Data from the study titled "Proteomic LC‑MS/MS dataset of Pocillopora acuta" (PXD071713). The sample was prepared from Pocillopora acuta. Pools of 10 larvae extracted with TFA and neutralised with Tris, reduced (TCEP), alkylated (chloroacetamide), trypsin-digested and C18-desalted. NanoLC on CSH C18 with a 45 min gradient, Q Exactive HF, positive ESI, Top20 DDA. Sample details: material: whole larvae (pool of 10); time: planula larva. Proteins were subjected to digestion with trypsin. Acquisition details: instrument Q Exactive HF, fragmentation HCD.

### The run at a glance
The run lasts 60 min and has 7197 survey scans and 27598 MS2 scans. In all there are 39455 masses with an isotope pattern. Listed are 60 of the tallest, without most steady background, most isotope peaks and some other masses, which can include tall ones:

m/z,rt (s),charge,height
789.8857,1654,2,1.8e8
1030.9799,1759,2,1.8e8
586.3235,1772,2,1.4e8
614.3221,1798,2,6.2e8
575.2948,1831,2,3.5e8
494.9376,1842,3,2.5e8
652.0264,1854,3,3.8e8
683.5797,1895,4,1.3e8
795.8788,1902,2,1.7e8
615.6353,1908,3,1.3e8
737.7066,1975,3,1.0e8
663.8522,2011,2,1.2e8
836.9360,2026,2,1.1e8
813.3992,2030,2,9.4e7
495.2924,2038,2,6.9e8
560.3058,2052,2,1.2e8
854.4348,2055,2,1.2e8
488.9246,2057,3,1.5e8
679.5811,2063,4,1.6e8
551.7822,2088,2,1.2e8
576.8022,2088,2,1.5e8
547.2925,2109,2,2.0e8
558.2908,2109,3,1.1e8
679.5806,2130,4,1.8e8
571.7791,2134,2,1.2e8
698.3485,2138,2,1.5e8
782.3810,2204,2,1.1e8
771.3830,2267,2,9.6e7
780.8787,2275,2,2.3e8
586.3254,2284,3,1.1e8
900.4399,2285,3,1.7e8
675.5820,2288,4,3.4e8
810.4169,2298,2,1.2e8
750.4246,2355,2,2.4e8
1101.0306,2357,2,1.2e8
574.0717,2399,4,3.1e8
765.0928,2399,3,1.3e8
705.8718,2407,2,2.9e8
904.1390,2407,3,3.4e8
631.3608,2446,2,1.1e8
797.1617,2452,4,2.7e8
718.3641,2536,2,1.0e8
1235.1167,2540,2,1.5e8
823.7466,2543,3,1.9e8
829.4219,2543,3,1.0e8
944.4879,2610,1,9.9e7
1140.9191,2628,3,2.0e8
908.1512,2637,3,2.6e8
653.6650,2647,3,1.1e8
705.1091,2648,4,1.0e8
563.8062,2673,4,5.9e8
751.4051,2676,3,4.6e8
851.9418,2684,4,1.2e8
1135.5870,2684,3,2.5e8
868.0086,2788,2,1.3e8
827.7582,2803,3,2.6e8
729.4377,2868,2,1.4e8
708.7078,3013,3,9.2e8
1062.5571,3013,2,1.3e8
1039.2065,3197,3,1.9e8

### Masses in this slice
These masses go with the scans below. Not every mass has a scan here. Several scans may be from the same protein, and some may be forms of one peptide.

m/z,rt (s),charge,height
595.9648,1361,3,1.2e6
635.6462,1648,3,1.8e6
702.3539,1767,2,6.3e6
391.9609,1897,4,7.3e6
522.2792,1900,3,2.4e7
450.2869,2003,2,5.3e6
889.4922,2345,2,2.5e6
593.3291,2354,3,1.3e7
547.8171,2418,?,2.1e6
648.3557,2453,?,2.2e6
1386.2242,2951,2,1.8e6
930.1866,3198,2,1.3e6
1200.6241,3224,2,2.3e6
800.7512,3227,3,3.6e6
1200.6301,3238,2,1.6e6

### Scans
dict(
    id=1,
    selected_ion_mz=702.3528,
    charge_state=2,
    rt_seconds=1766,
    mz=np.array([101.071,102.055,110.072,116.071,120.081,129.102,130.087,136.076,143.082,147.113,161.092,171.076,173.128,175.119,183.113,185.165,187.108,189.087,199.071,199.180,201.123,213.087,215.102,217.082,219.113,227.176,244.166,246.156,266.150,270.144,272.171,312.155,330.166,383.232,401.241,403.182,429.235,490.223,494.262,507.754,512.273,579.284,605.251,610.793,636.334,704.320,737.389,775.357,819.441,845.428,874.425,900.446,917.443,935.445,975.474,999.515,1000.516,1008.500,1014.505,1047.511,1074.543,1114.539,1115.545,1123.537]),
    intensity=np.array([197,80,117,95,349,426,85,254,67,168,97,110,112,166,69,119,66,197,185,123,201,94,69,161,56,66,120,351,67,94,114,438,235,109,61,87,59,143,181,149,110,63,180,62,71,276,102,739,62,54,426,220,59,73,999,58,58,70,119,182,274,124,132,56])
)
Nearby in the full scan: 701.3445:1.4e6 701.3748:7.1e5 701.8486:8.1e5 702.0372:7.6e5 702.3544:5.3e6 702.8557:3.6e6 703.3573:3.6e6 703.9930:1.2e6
Peaks accounted for: {"y9": 975.474, "y7": 775.357, "b3-H2O": 312.155, "y8": 874.425, "y2": 246.156, "y6": 704.320, "y10": 1074.543, "b3": 330.166, "SL internal": 201.123, "a2": 189.087, "b2-H2O": 199.071, "y5": 605.251, "y1": 175.119, "b2": 217.082, "y4": 490.223, "SL-CO internal": 173.128, "b5-H2O": 512.273, "a1": 102.055, "VD internal": 215.102, "SL-H2O internal": 183.113, "VD-CO internal": 187.108, "a4": 401.241, "b4": 429.235}
Possible identities:
1. ESLVTVAVDEDAR, 99%
Protein: Uncharacterized protein (PMEA_00012008, A0AAU9WU19, Pocillopora meandrina)

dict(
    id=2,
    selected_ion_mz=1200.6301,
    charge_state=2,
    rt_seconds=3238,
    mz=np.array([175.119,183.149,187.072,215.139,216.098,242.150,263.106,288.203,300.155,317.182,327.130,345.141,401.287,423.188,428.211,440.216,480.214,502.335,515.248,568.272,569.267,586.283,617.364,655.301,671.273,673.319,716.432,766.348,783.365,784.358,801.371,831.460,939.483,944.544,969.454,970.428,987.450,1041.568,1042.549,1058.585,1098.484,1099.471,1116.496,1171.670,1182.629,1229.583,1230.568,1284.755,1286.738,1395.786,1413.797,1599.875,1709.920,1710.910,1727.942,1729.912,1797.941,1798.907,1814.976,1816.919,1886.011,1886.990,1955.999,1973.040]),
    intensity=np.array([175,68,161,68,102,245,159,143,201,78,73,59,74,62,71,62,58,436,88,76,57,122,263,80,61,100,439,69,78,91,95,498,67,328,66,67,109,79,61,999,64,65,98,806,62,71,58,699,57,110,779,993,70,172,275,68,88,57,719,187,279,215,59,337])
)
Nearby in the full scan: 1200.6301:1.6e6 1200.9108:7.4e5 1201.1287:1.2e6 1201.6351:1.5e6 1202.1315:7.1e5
Peaks accounted for: {"y9": 1058.585, "y13": 1599.875, "y10": 1171.670, "y12": 1413.797, "y15": 1814.976, "y11": 1284.755, "y7": 831.460, "y6": 716.432, "y4": 502.335, "y17": 1973.040, "y8": 944.544, "y16": 1886.011, "y14": 1727.942, "y5": 617.364, "LQ internal": 242.150, "b3": 300.155, "y1": 175.119, "y14-NH3": 1710.910, "b2": 187.072, "y2": 288.203, "b6": 586.283, "y12-H2O": 1395.786, "b9": 987.450, "QS internal": 216.098, "b7": 673.319, "b10": 1116.496, "b8": 801.371, "y15-NH3": 1797.941, "b5": 515.248, "b7-H2O": 655.301, "y9-NH3": 1041.568, "b8-H2O": 783.365, "b6-H2O": 568.272, "y3": 401.287, "b4": 428.211, "b11": 1229.583, "y14-H2O": 1709.920, "TI internal": 215.139, "b9-NH3": 970.428, "b10-NH3": 1099.471, "b10-H2O": 1098.484, "y17-NH3": 1955.999}
Possible identities:
1. GELQSASQWELLNLDVDTILR, 90%
Protein: Uncharacterized protein (PMEA_00012008, A0AAU9WU19, Pocillopora meandrina)

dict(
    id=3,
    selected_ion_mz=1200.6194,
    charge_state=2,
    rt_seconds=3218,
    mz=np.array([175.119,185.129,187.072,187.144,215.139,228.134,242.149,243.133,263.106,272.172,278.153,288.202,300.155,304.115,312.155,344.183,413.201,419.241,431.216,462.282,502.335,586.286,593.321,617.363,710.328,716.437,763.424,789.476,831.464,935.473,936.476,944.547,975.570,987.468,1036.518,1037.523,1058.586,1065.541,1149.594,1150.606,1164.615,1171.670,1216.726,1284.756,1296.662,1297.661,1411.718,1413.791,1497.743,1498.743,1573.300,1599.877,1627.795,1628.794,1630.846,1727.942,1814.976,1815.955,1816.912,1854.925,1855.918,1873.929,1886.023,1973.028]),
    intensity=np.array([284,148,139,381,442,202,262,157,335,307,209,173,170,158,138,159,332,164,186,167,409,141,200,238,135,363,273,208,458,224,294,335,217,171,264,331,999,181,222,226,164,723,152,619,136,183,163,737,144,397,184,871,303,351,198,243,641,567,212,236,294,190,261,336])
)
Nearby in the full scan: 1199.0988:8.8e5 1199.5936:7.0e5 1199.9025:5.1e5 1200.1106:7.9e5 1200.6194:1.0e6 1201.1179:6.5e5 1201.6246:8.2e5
Same precursor as scan 2 and at about the same time. The peaks in common include that scan's y10, y11, y12, y13, y14, y15, y16 and y17.
Peaks accounted for: {"y9": 1058.586, "y13": 1599.877, "y12": 1413.791, "y10": 1171.670, "y15": 1814.976, "y11": 1284.756, "y7": 831.464, "y4": 502.335, "y6": 716.437, "y17": 1973.028, "y8": 944.547, "y1": 175.119, "LQ internal": 242.149, "y16": 1886.023, "y14": 1727.942, "y5": 617.363, "LN internal": 228.134, "y2": 288.202, "b9": 987.468, "b3": 300.155, "EL internal": 243.133, "b6": 586.286, "b2": 187.072}
Possible identities:
1. GELQSASQWELLNLDVDTILR, 99%
Protein: Uncharacterized protein (PMEA_00012008, A0AAU9WU19, Pocillopora meandrina)
Apparently also in the isolation window: TLESINLESNFLTGDGIMAIMK [z=2] - b2 215.139, y2 278.153, b3 344.183, b4 431.216, y5 593.321, y7 763.424, y9 935.473, y10 1036.518, y14 1497.743

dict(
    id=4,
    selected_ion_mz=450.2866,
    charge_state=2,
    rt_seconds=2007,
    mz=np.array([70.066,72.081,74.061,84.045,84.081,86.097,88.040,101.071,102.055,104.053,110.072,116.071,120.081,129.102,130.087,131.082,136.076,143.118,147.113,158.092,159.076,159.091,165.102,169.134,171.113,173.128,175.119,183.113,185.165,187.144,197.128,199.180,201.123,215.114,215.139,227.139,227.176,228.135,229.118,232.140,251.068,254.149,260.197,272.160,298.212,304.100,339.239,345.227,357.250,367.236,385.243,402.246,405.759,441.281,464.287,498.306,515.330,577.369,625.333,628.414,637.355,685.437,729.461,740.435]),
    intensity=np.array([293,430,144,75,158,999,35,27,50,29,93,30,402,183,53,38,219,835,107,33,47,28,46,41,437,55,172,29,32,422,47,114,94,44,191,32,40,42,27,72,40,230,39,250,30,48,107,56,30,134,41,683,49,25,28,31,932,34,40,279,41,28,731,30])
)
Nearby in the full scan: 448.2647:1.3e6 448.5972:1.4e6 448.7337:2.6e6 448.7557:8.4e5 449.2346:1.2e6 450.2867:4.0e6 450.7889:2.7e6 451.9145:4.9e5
Peaks accounted for: {"Imm-L/I": 86.097, "y5": 515.330, "a2": 143.118, "y7": 729.461, "y4": 402.246, "b2": 171.113, "Imm-V": 72.081, "TI-CO internal": 187.144, "y6": 628.414, "b3": 272.160, "b3-H2O": 254.149, "TI internal": 215.139, "y1": 175.119, "Imm-T": 74.061, "b4-H2O": 367.236, "IL-CO internal": 199.180, "VT internal": 201.123, "y2": 232.140, "y3": 345.227, "VT-CO internal": 173.128, "y8-H2O 2+": 405.759, "TI-H2O internal": 197.128, "y2-NH3": 215.114, "GLG internal": 228.135, "b4": 385.243, "IL internal": 227.176, "y1-NH3": 158.092, "y5-NH3": 498.306, "a4": 357.250, "VT-H2O internal": 183.113, "p-H2O 2+": 441.281}
Possible identities:
1. AVTILGLGR, 99%
Protein: Uncharacterized protein (PMEA_00012008, A0AAU9WU19, Pocillopora meandrina)

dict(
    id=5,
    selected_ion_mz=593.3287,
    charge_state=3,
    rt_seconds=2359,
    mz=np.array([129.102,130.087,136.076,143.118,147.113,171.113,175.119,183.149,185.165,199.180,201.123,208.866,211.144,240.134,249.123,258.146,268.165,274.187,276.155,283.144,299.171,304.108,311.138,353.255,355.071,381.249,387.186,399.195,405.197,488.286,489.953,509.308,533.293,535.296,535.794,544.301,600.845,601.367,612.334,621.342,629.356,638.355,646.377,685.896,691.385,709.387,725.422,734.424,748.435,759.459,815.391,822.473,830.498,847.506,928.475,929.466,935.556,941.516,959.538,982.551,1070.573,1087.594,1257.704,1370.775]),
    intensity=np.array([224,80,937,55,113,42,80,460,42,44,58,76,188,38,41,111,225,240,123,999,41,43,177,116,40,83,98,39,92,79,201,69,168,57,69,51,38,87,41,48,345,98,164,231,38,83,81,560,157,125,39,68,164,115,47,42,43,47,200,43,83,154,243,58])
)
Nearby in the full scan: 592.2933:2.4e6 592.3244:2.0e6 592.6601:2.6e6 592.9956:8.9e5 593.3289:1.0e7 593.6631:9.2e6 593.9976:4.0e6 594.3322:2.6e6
Peaks accounted for: {"a2": 283.144, "Imm-Y": 136.076, "y13 2+": 734.424, "PL-CO internal": 183.149, "y11 2+": 629.356, "y11": 1257.704, "y12 2+": 685.896, "PLG internal": 268.165, "y1-H2O": 129.102, "y13 3+": 489.953, "y8": 959.538, "PL internal": 211.144, "b2": 311.138, "y4": 533.293, "y7": 830.498, "y5": 646.377, "y9": 1087.594, "y6": 759.459, "y2": 276.155, "y1": 147.113, "y2-H2O": 258.146, "y3-H2O": 387.186, "PLGLQE internal": 638.355, "y3": 405.197, "PLGL internal": 381.249, "y9-NH3": 1070.573, "y13-H2O 2+": 725.422, "y1-NH3": 130.087, "PLGLQ internal": 509.308, "y9-NH3 2+": 535.794, "y12": 1370.775, "y9-H2O 2+": 535.296, "LG-CO internal": 143.118, "y9 2+": 544.301, "LG internal": 171.113, "GLQ internal": 299.171, "y10 2+": 600.845, "b6": 691.385}
Possible identities:
1. YFPLGLQEALLKEEK, 99%
Protein: Uncharacterized protein (PMEA_00012008, A0AAU9WU19, Pocillopora meandrina)

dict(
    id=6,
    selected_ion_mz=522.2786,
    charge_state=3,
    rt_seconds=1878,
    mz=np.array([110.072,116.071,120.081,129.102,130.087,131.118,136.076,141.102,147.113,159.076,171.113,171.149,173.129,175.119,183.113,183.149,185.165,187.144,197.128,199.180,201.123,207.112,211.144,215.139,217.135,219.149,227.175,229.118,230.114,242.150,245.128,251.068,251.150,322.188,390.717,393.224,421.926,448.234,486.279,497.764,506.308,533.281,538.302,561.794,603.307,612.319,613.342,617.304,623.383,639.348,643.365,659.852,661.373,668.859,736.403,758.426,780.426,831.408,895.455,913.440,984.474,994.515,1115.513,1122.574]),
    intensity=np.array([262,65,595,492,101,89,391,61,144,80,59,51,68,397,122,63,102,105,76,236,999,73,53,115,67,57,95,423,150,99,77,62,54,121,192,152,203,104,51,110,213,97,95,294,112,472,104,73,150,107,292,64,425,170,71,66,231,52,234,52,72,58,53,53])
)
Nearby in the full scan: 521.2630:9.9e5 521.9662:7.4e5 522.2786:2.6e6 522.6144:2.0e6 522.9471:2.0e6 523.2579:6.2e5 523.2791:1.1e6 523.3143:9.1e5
Peaks accounted for: {"a2": 201.123, "Imm-F": 120.081, "y11 2+": 612.319, "b2": 229.118, "y1": 175.119, "y10 2+": 561.794, "y5": 643.365, "Imm-H": 110.072, "LL-CO internal": 199.180, "y7": 895.455, "y6": 780.426, "y4": 506.308, "y6 2+": 390.717, "y12 2+": 668.859, "y3": 393.224, "TGA internal": 230.114, "y2": 322.188, "LT internal": 215.139, "y11-H2O 2+": 603.307, "y8 2+": 497.764, "LT-CO internal": 187.144, "y7 2+": 448.234, "y9 2+": 533.281, "LL internal": 227.175, "TG internal": 159.076, "LT-H2O internal": 197.128, "y12-H2O 2+": 659.852, "AV internal": 171.113, "y8": 994.515, "HI internal": 251.150, "y10": 1122.574}
Possible identities:
1. DLLTGAVDHHIAFR, 99%
Protein: Uncharacterized protein (PMEA_00012008, A0AAU9WU19, Pocillopora meandrina)

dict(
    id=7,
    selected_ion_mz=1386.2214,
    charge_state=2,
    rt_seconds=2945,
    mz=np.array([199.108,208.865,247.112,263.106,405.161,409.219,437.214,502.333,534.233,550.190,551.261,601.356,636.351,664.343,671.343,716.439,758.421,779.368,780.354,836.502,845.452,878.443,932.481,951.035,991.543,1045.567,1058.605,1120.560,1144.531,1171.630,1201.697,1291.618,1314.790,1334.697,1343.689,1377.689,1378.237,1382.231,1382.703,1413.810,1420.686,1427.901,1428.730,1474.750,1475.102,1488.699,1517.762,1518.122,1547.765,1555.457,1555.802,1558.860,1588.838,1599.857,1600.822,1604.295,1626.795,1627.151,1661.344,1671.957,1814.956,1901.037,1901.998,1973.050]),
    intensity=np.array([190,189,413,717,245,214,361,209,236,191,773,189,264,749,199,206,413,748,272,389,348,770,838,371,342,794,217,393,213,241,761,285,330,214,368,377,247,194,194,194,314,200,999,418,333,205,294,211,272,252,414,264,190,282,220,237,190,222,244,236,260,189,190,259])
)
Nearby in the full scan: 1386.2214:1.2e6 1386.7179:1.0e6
Against scan 2, this peptide measures about 371.18 Da heavier. Shared peaks include that scan's y4, y6, y9, y12, y13, y15 and y17. Moved by the same mass: scan 2's b3 to 671.343 (b7 here).
Peaks accounted for: {"p-NH3 2+": 1377.689, "y13": 1599.857, "y15": 1814.956, "y17": 1973.050, "y9": 1058.605, "y4": 502.333, "y6": 716.439, "b7": 671.343, "y12": 1413.810}
Possible identities:
1. GGEKGELQSASQWELLNLDVDTILR, 90%
Protein: Uncharacterized protein (PMEA_00012008, A0AAU9WU19, Pocillopora meandrina)

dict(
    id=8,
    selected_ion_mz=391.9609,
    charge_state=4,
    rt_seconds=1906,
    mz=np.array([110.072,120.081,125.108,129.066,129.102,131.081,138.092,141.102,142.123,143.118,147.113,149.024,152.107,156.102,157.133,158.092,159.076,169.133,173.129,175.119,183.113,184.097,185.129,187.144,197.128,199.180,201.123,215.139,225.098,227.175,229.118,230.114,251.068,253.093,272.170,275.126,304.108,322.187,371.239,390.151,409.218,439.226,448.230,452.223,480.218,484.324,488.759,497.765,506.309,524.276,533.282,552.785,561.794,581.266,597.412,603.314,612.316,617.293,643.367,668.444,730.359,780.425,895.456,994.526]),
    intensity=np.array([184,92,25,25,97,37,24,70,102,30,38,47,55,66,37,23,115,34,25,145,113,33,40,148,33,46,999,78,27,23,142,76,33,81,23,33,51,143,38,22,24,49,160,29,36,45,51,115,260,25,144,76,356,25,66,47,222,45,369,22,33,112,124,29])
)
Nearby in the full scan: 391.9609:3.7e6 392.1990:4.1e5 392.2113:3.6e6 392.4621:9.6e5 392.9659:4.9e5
Same neutral mass as scan 6, at another charge and at about the same time. Recurring here: scan 6's y6, y7, y7 2+, y8, y8 2+, y9 2+, y10 2+ and y11 2+.
Peaks accounted for: {"a2": 201.123, "y5": 643.367, "y10 2+": 561.794, "y4": 506.309, "y11 2+": 612.316, "Imm-H": 110.072, "y7 2+": 448.230, "LT-CO internal": 187.144, "y1": 175.119, "y9 2+": 533.282, "y2": 322.187, "b2": 229.118, "y7": 895.456, "TG internal": 159.076, "y8 2+": 497.765, "y6": 780.425, "Imm-F": 120.081, "DH internal": 253.093, "LT internal": 215.139, "TGA internal": 230.114, "y10-H2O 2+": 552.785, "y8-H2O 2+": 488.759, "y7-H2O 2+": 439.226, "y11-H2O 2+": 603.314, "LL-CO internal": 199.180, "IA internal": 185.129, "IA-CO internal": 157.133, "TG-CO internal": 131.081, "LT-H2O internal": 197.128, "HH internal": 275.126, "y8": 994.526, "DH-CO internal": 225.098, "y9-H2O 2+": 524.276, "GA internal": 129.066, "y1-NH3": 158.092, "LL internal": 227.175, "DHH internal": 390.151}
Possible identities:
1. DLLTGAVDHHIAFR, 99%
Protein: Uncharacterized protein (PMEA_00012008, A0AAU9WU19, Pocillopora meandrina)

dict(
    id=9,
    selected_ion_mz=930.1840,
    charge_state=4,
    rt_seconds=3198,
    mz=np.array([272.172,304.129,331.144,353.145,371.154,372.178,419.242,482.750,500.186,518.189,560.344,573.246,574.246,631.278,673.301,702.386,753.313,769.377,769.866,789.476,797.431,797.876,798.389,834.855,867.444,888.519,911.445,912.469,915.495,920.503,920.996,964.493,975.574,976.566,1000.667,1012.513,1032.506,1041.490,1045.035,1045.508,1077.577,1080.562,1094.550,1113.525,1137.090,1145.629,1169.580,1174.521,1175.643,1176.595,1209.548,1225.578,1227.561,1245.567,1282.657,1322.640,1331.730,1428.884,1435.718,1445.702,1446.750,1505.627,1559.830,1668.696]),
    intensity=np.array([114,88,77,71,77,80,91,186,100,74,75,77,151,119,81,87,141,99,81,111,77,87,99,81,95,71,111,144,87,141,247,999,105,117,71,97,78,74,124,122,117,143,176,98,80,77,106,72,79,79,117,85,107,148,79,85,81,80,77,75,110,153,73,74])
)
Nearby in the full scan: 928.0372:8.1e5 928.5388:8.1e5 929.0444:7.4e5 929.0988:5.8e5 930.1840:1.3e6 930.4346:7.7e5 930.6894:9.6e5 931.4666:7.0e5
Peaks accounted for: {"y8": 964.493, "y8 2+": 482.750, "b13": 1505.627, "b5": 574.246, "b11": 1245.567, "b13 2+": 753.313, "y9": 1077.577, "b11-H2O": 1227.561, "y13 2+": 769.377, "y7": 867.444, "y14 2+": 797.876, "b6": 673.301, "b14 2+": 834.855, "EEL internal": 372.178, "GPDT internal": 371.154, "y5": 560.344, "b14": 1668.696, "b10": 1174.521}
Possible identities:
1. SN[+0.9840]EELVKDEEAMEYLLEVGPDTM[+15.9949]IPC[+57.0215]FSVNLK as its M+1 isotope, 90%
Protein: Uncharacterized protein (PMEA_00012008, A0AAU9WU19, Pocillopora meandrina)

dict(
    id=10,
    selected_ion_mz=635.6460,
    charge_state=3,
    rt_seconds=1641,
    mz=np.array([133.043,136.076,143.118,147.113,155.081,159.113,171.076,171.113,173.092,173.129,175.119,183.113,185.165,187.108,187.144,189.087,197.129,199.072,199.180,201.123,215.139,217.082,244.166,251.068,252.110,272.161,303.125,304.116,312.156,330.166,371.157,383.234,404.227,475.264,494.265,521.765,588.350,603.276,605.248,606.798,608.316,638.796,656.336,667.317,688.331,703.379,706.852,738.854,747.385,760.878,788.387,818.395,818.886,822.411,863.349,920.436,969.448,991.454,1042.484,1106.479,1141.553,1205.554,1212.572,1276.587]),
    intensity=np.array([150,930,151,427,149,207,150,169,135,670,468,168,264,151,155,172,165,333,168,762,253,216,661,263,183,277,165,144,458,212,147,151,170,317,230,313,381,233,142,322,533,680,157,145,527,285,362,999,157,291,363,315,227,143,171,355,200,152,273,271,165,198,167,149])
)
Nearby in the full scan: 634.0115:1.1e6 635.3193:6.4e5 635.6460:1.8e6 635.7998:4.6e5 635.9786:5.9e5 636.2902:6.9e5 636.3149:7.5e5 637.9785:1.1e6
Relative to scan 1, the neutral mass is about 501.23 Da heavier. Recurring here: scan 1's b2 and b3. Moved by the same mass: that scan's y2 to 747.385 (y6 here), y4 to 991.454 (y8 here), y5 to 1106.479 (y9 here), y6 to 1205.554 (y10 here), y7 to 1276.587 (y11 here).
Peaks accounted for: {"y13 2+": 738.854, "y11 2+": 638.796, "y2": 244.166, "y12 2+": 688.331, "b3-H2O": 312.156, "y1": 147.113, "y14 2+": 788.387, "y13-CH4SO 2+": 706.852, "b2-H2O": 199.072, "y11-CH4SO 2+": 606.798, "TVA internal": 272.161, "y9-CH4SO": 1042.484, "y9": 1106.479, "y10 2+": 603.276, "b2": 217.082, "b3": 330.166, "y10": 1205.554, "y4-NH3 2+": 252.110, "a2": 189.087, "y10-CH4SO": 1141.553, "y12-CH4SO 2+": 656.336, "y6": 747.385, "y8": 991.454, "y3 2+": 187.108, "y11": 1276.587}
Possible identities:
1. ESLVTVAVDEDARM[+15.9949]EPK, 99%
Protein: Uncharacterized protein (PMEA_00012008, A0AAU9WU19, Pocillopora meandrina)

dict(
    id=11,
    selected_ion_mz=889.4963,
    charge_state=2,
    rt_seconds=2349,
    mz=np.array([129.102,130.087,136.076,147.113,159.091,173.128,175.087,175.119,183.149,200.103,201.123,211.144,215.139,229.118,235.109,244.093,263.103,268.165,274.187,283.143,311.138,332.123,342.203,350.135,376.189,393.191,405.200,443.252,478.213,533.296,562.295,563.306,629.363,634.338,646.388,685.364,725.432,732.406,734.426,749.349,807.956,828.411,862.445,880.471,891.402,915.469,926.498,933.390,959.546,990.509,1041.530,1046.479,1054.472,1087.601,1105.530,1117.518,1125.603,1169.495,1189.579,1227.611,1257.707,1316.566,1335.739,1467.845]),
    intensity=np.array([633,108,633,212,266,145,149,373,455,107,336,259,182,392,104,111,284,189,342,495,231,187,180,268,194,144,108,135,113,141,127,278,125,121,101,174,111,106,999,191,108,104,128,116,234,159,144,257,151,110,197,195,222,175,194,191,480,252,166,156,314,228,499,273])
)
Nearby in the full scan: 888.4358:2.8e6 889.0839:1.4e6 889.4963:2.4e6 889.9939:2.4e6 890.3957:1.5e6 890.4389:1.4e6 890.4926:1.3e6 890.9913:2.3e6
The same neutral mass as scan 5, at another charge and at about the same time. Shared peaks include that scan's y3, y4, y5, y8, y9, y11, y11 2+ and y13 2+.
Peaks accounted for: {"y13 2+": 734.426, "y1-H2O": 129.102, "Imm-Y": 136.076, "a2": 283.143, "y11": 1257.707, "y13": 1467.845, "b2": 311.138, "y1": 147.113, "PLG internal": 268.165, "y9": 1087.601, "y8": 959.546, "y4": 533.296, "y11 2+": 629.363, "p-H2O 2+": 880.471, "y13-H2O 2+": 725.432, "y3": 405.200, "y14 2+": 807.956, "y1-NH3": 130.087, "y5": 646.388}
Possible identities:
1. YFPLGLQEALLKEEK, 90%
Protein: Uncharacterized protein (PMEA_00012008, A0AAU9WU19, Pocillopora meandrina)
Apparently also in the isolation window: FDSLFDYGNELDDTK [z=2] - b2 263.103, b3 350.135, y4 478.213, y8 891.402, y9 1054.472, y10 1169.495, y11 1316.566

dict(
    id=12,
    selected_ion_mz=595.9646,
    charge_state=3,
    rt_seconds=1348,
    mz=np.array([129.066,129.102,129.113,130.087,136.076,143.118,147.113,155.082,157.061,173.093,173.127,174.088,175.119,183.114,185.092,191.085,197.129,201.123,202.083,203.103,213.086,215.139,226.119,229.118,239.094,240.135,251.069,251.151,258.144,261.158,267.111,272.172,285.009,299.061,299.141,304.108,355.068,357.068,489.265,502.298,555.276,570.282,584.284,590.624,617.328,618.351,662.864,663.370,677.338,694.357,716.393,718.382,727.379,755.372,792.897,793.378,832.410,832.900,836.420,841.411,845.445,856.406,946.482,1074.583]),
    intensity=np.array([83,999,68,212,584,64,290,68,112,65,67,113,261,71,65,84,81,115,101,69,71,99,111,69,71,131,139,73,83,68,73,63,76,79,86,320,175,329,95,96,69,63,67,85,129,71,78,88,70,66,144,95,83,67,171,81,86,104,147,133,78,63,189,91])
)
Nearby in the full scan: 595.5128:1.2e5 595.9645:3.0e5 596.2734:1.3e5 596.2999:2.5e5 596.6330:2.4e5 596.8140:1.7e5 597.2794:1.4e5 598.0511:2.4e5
Peaks accounted for: {"y1-H2O": 129.102, "y1": 147.113, "y1-NH3": 130.087, "y8": 946.482, "y13 2+": 792.897, "y14 2+": 836.420, "y6": 716.393, "y5": 617.328, "a2": 174.088, "b2": 202.083, "y4": 502.298, "y12-H2O 2+": 718.382, "y9": 1074.583, "y11 2+ isotope": 663.370, "y2-NH3": 258.144, "y12 2+": 727.379, "y11 2+": 662.864, "y7": 845.445}
Possible identities:
1. NSMEHLKTEVDNLQK, 99%
Protein: Uncharacterized protein (PMEA_00012008, A0AAU9WU19, Pocillopora meandrina)

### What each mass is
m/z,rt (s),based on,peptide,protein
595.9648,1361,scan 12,NSMEHLKTEVDNLQK,Uncharacterized protein (A0AAU9WU19)
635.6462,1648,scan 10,ESLVTVAVDEDARM[+15.9949]EPK,Uncharacterized protein (A0AAU9WU19)
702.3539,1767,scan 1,ESLVTVAVDEDAR,Uncharacterized protein (A0AAU9WU19)
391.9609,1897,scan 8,DLLTGAVDHHIAFR,Uncharacterized protein (A0AAU9WU19)
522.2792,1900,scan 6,DLLTGAVDHHIAFR,Uncharacterized protein (A0AAU9WU19)
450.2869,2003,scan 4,AVTILGLGR,Uncharacterized protein (A0AAU9WU19)
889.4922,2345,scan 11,YFPLGLQEALLKEEK,Uncharacterized protein (A0AAU9WU19)
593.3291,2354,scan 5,YFPLGLQEALLKEEK,Uncharacterized protein (A0AAU9WU19)
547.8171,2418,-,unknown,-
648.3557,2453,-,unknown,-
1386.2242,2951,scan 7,GGEKGELQSASQWELLNLDVDTILR,Uncharacterized protein (A0AAU9WU19)
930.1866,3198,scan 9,SN[+0.9840]EELVKDEEAMEYLLEVGPDTM[+15.9949]IPC[+57.0215]FSVNLK as its M+1 isotope,Uncharacterized protein (A0AAU9WU19)
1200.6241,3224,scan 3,GELQSASQWELLNLDVDTILR,Uncharacterized protein (A0AAU9WU19)
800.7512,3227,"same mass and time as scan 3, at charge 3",GELQSASQWELLNLDVDTILR,Uncharacterized protein (A0AAU9WU19)
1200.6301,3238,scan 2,GELQSASQWELLNLDVDTILR,Uncharacterized protein (A0AAU9WU19)

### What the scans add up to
- Scans 1, 2, 3, 4, 5, 6, 7, 8, 9, 10, 11 and 12: 9 peptides of Uncharacterized protein (PMEA_00012008, A0AAU9WU19, Pocillopora meandrina). These scans cover residues 69-82, 105-119, 213-227, 242-266, 324-349 and 588-619 of its 963 residues.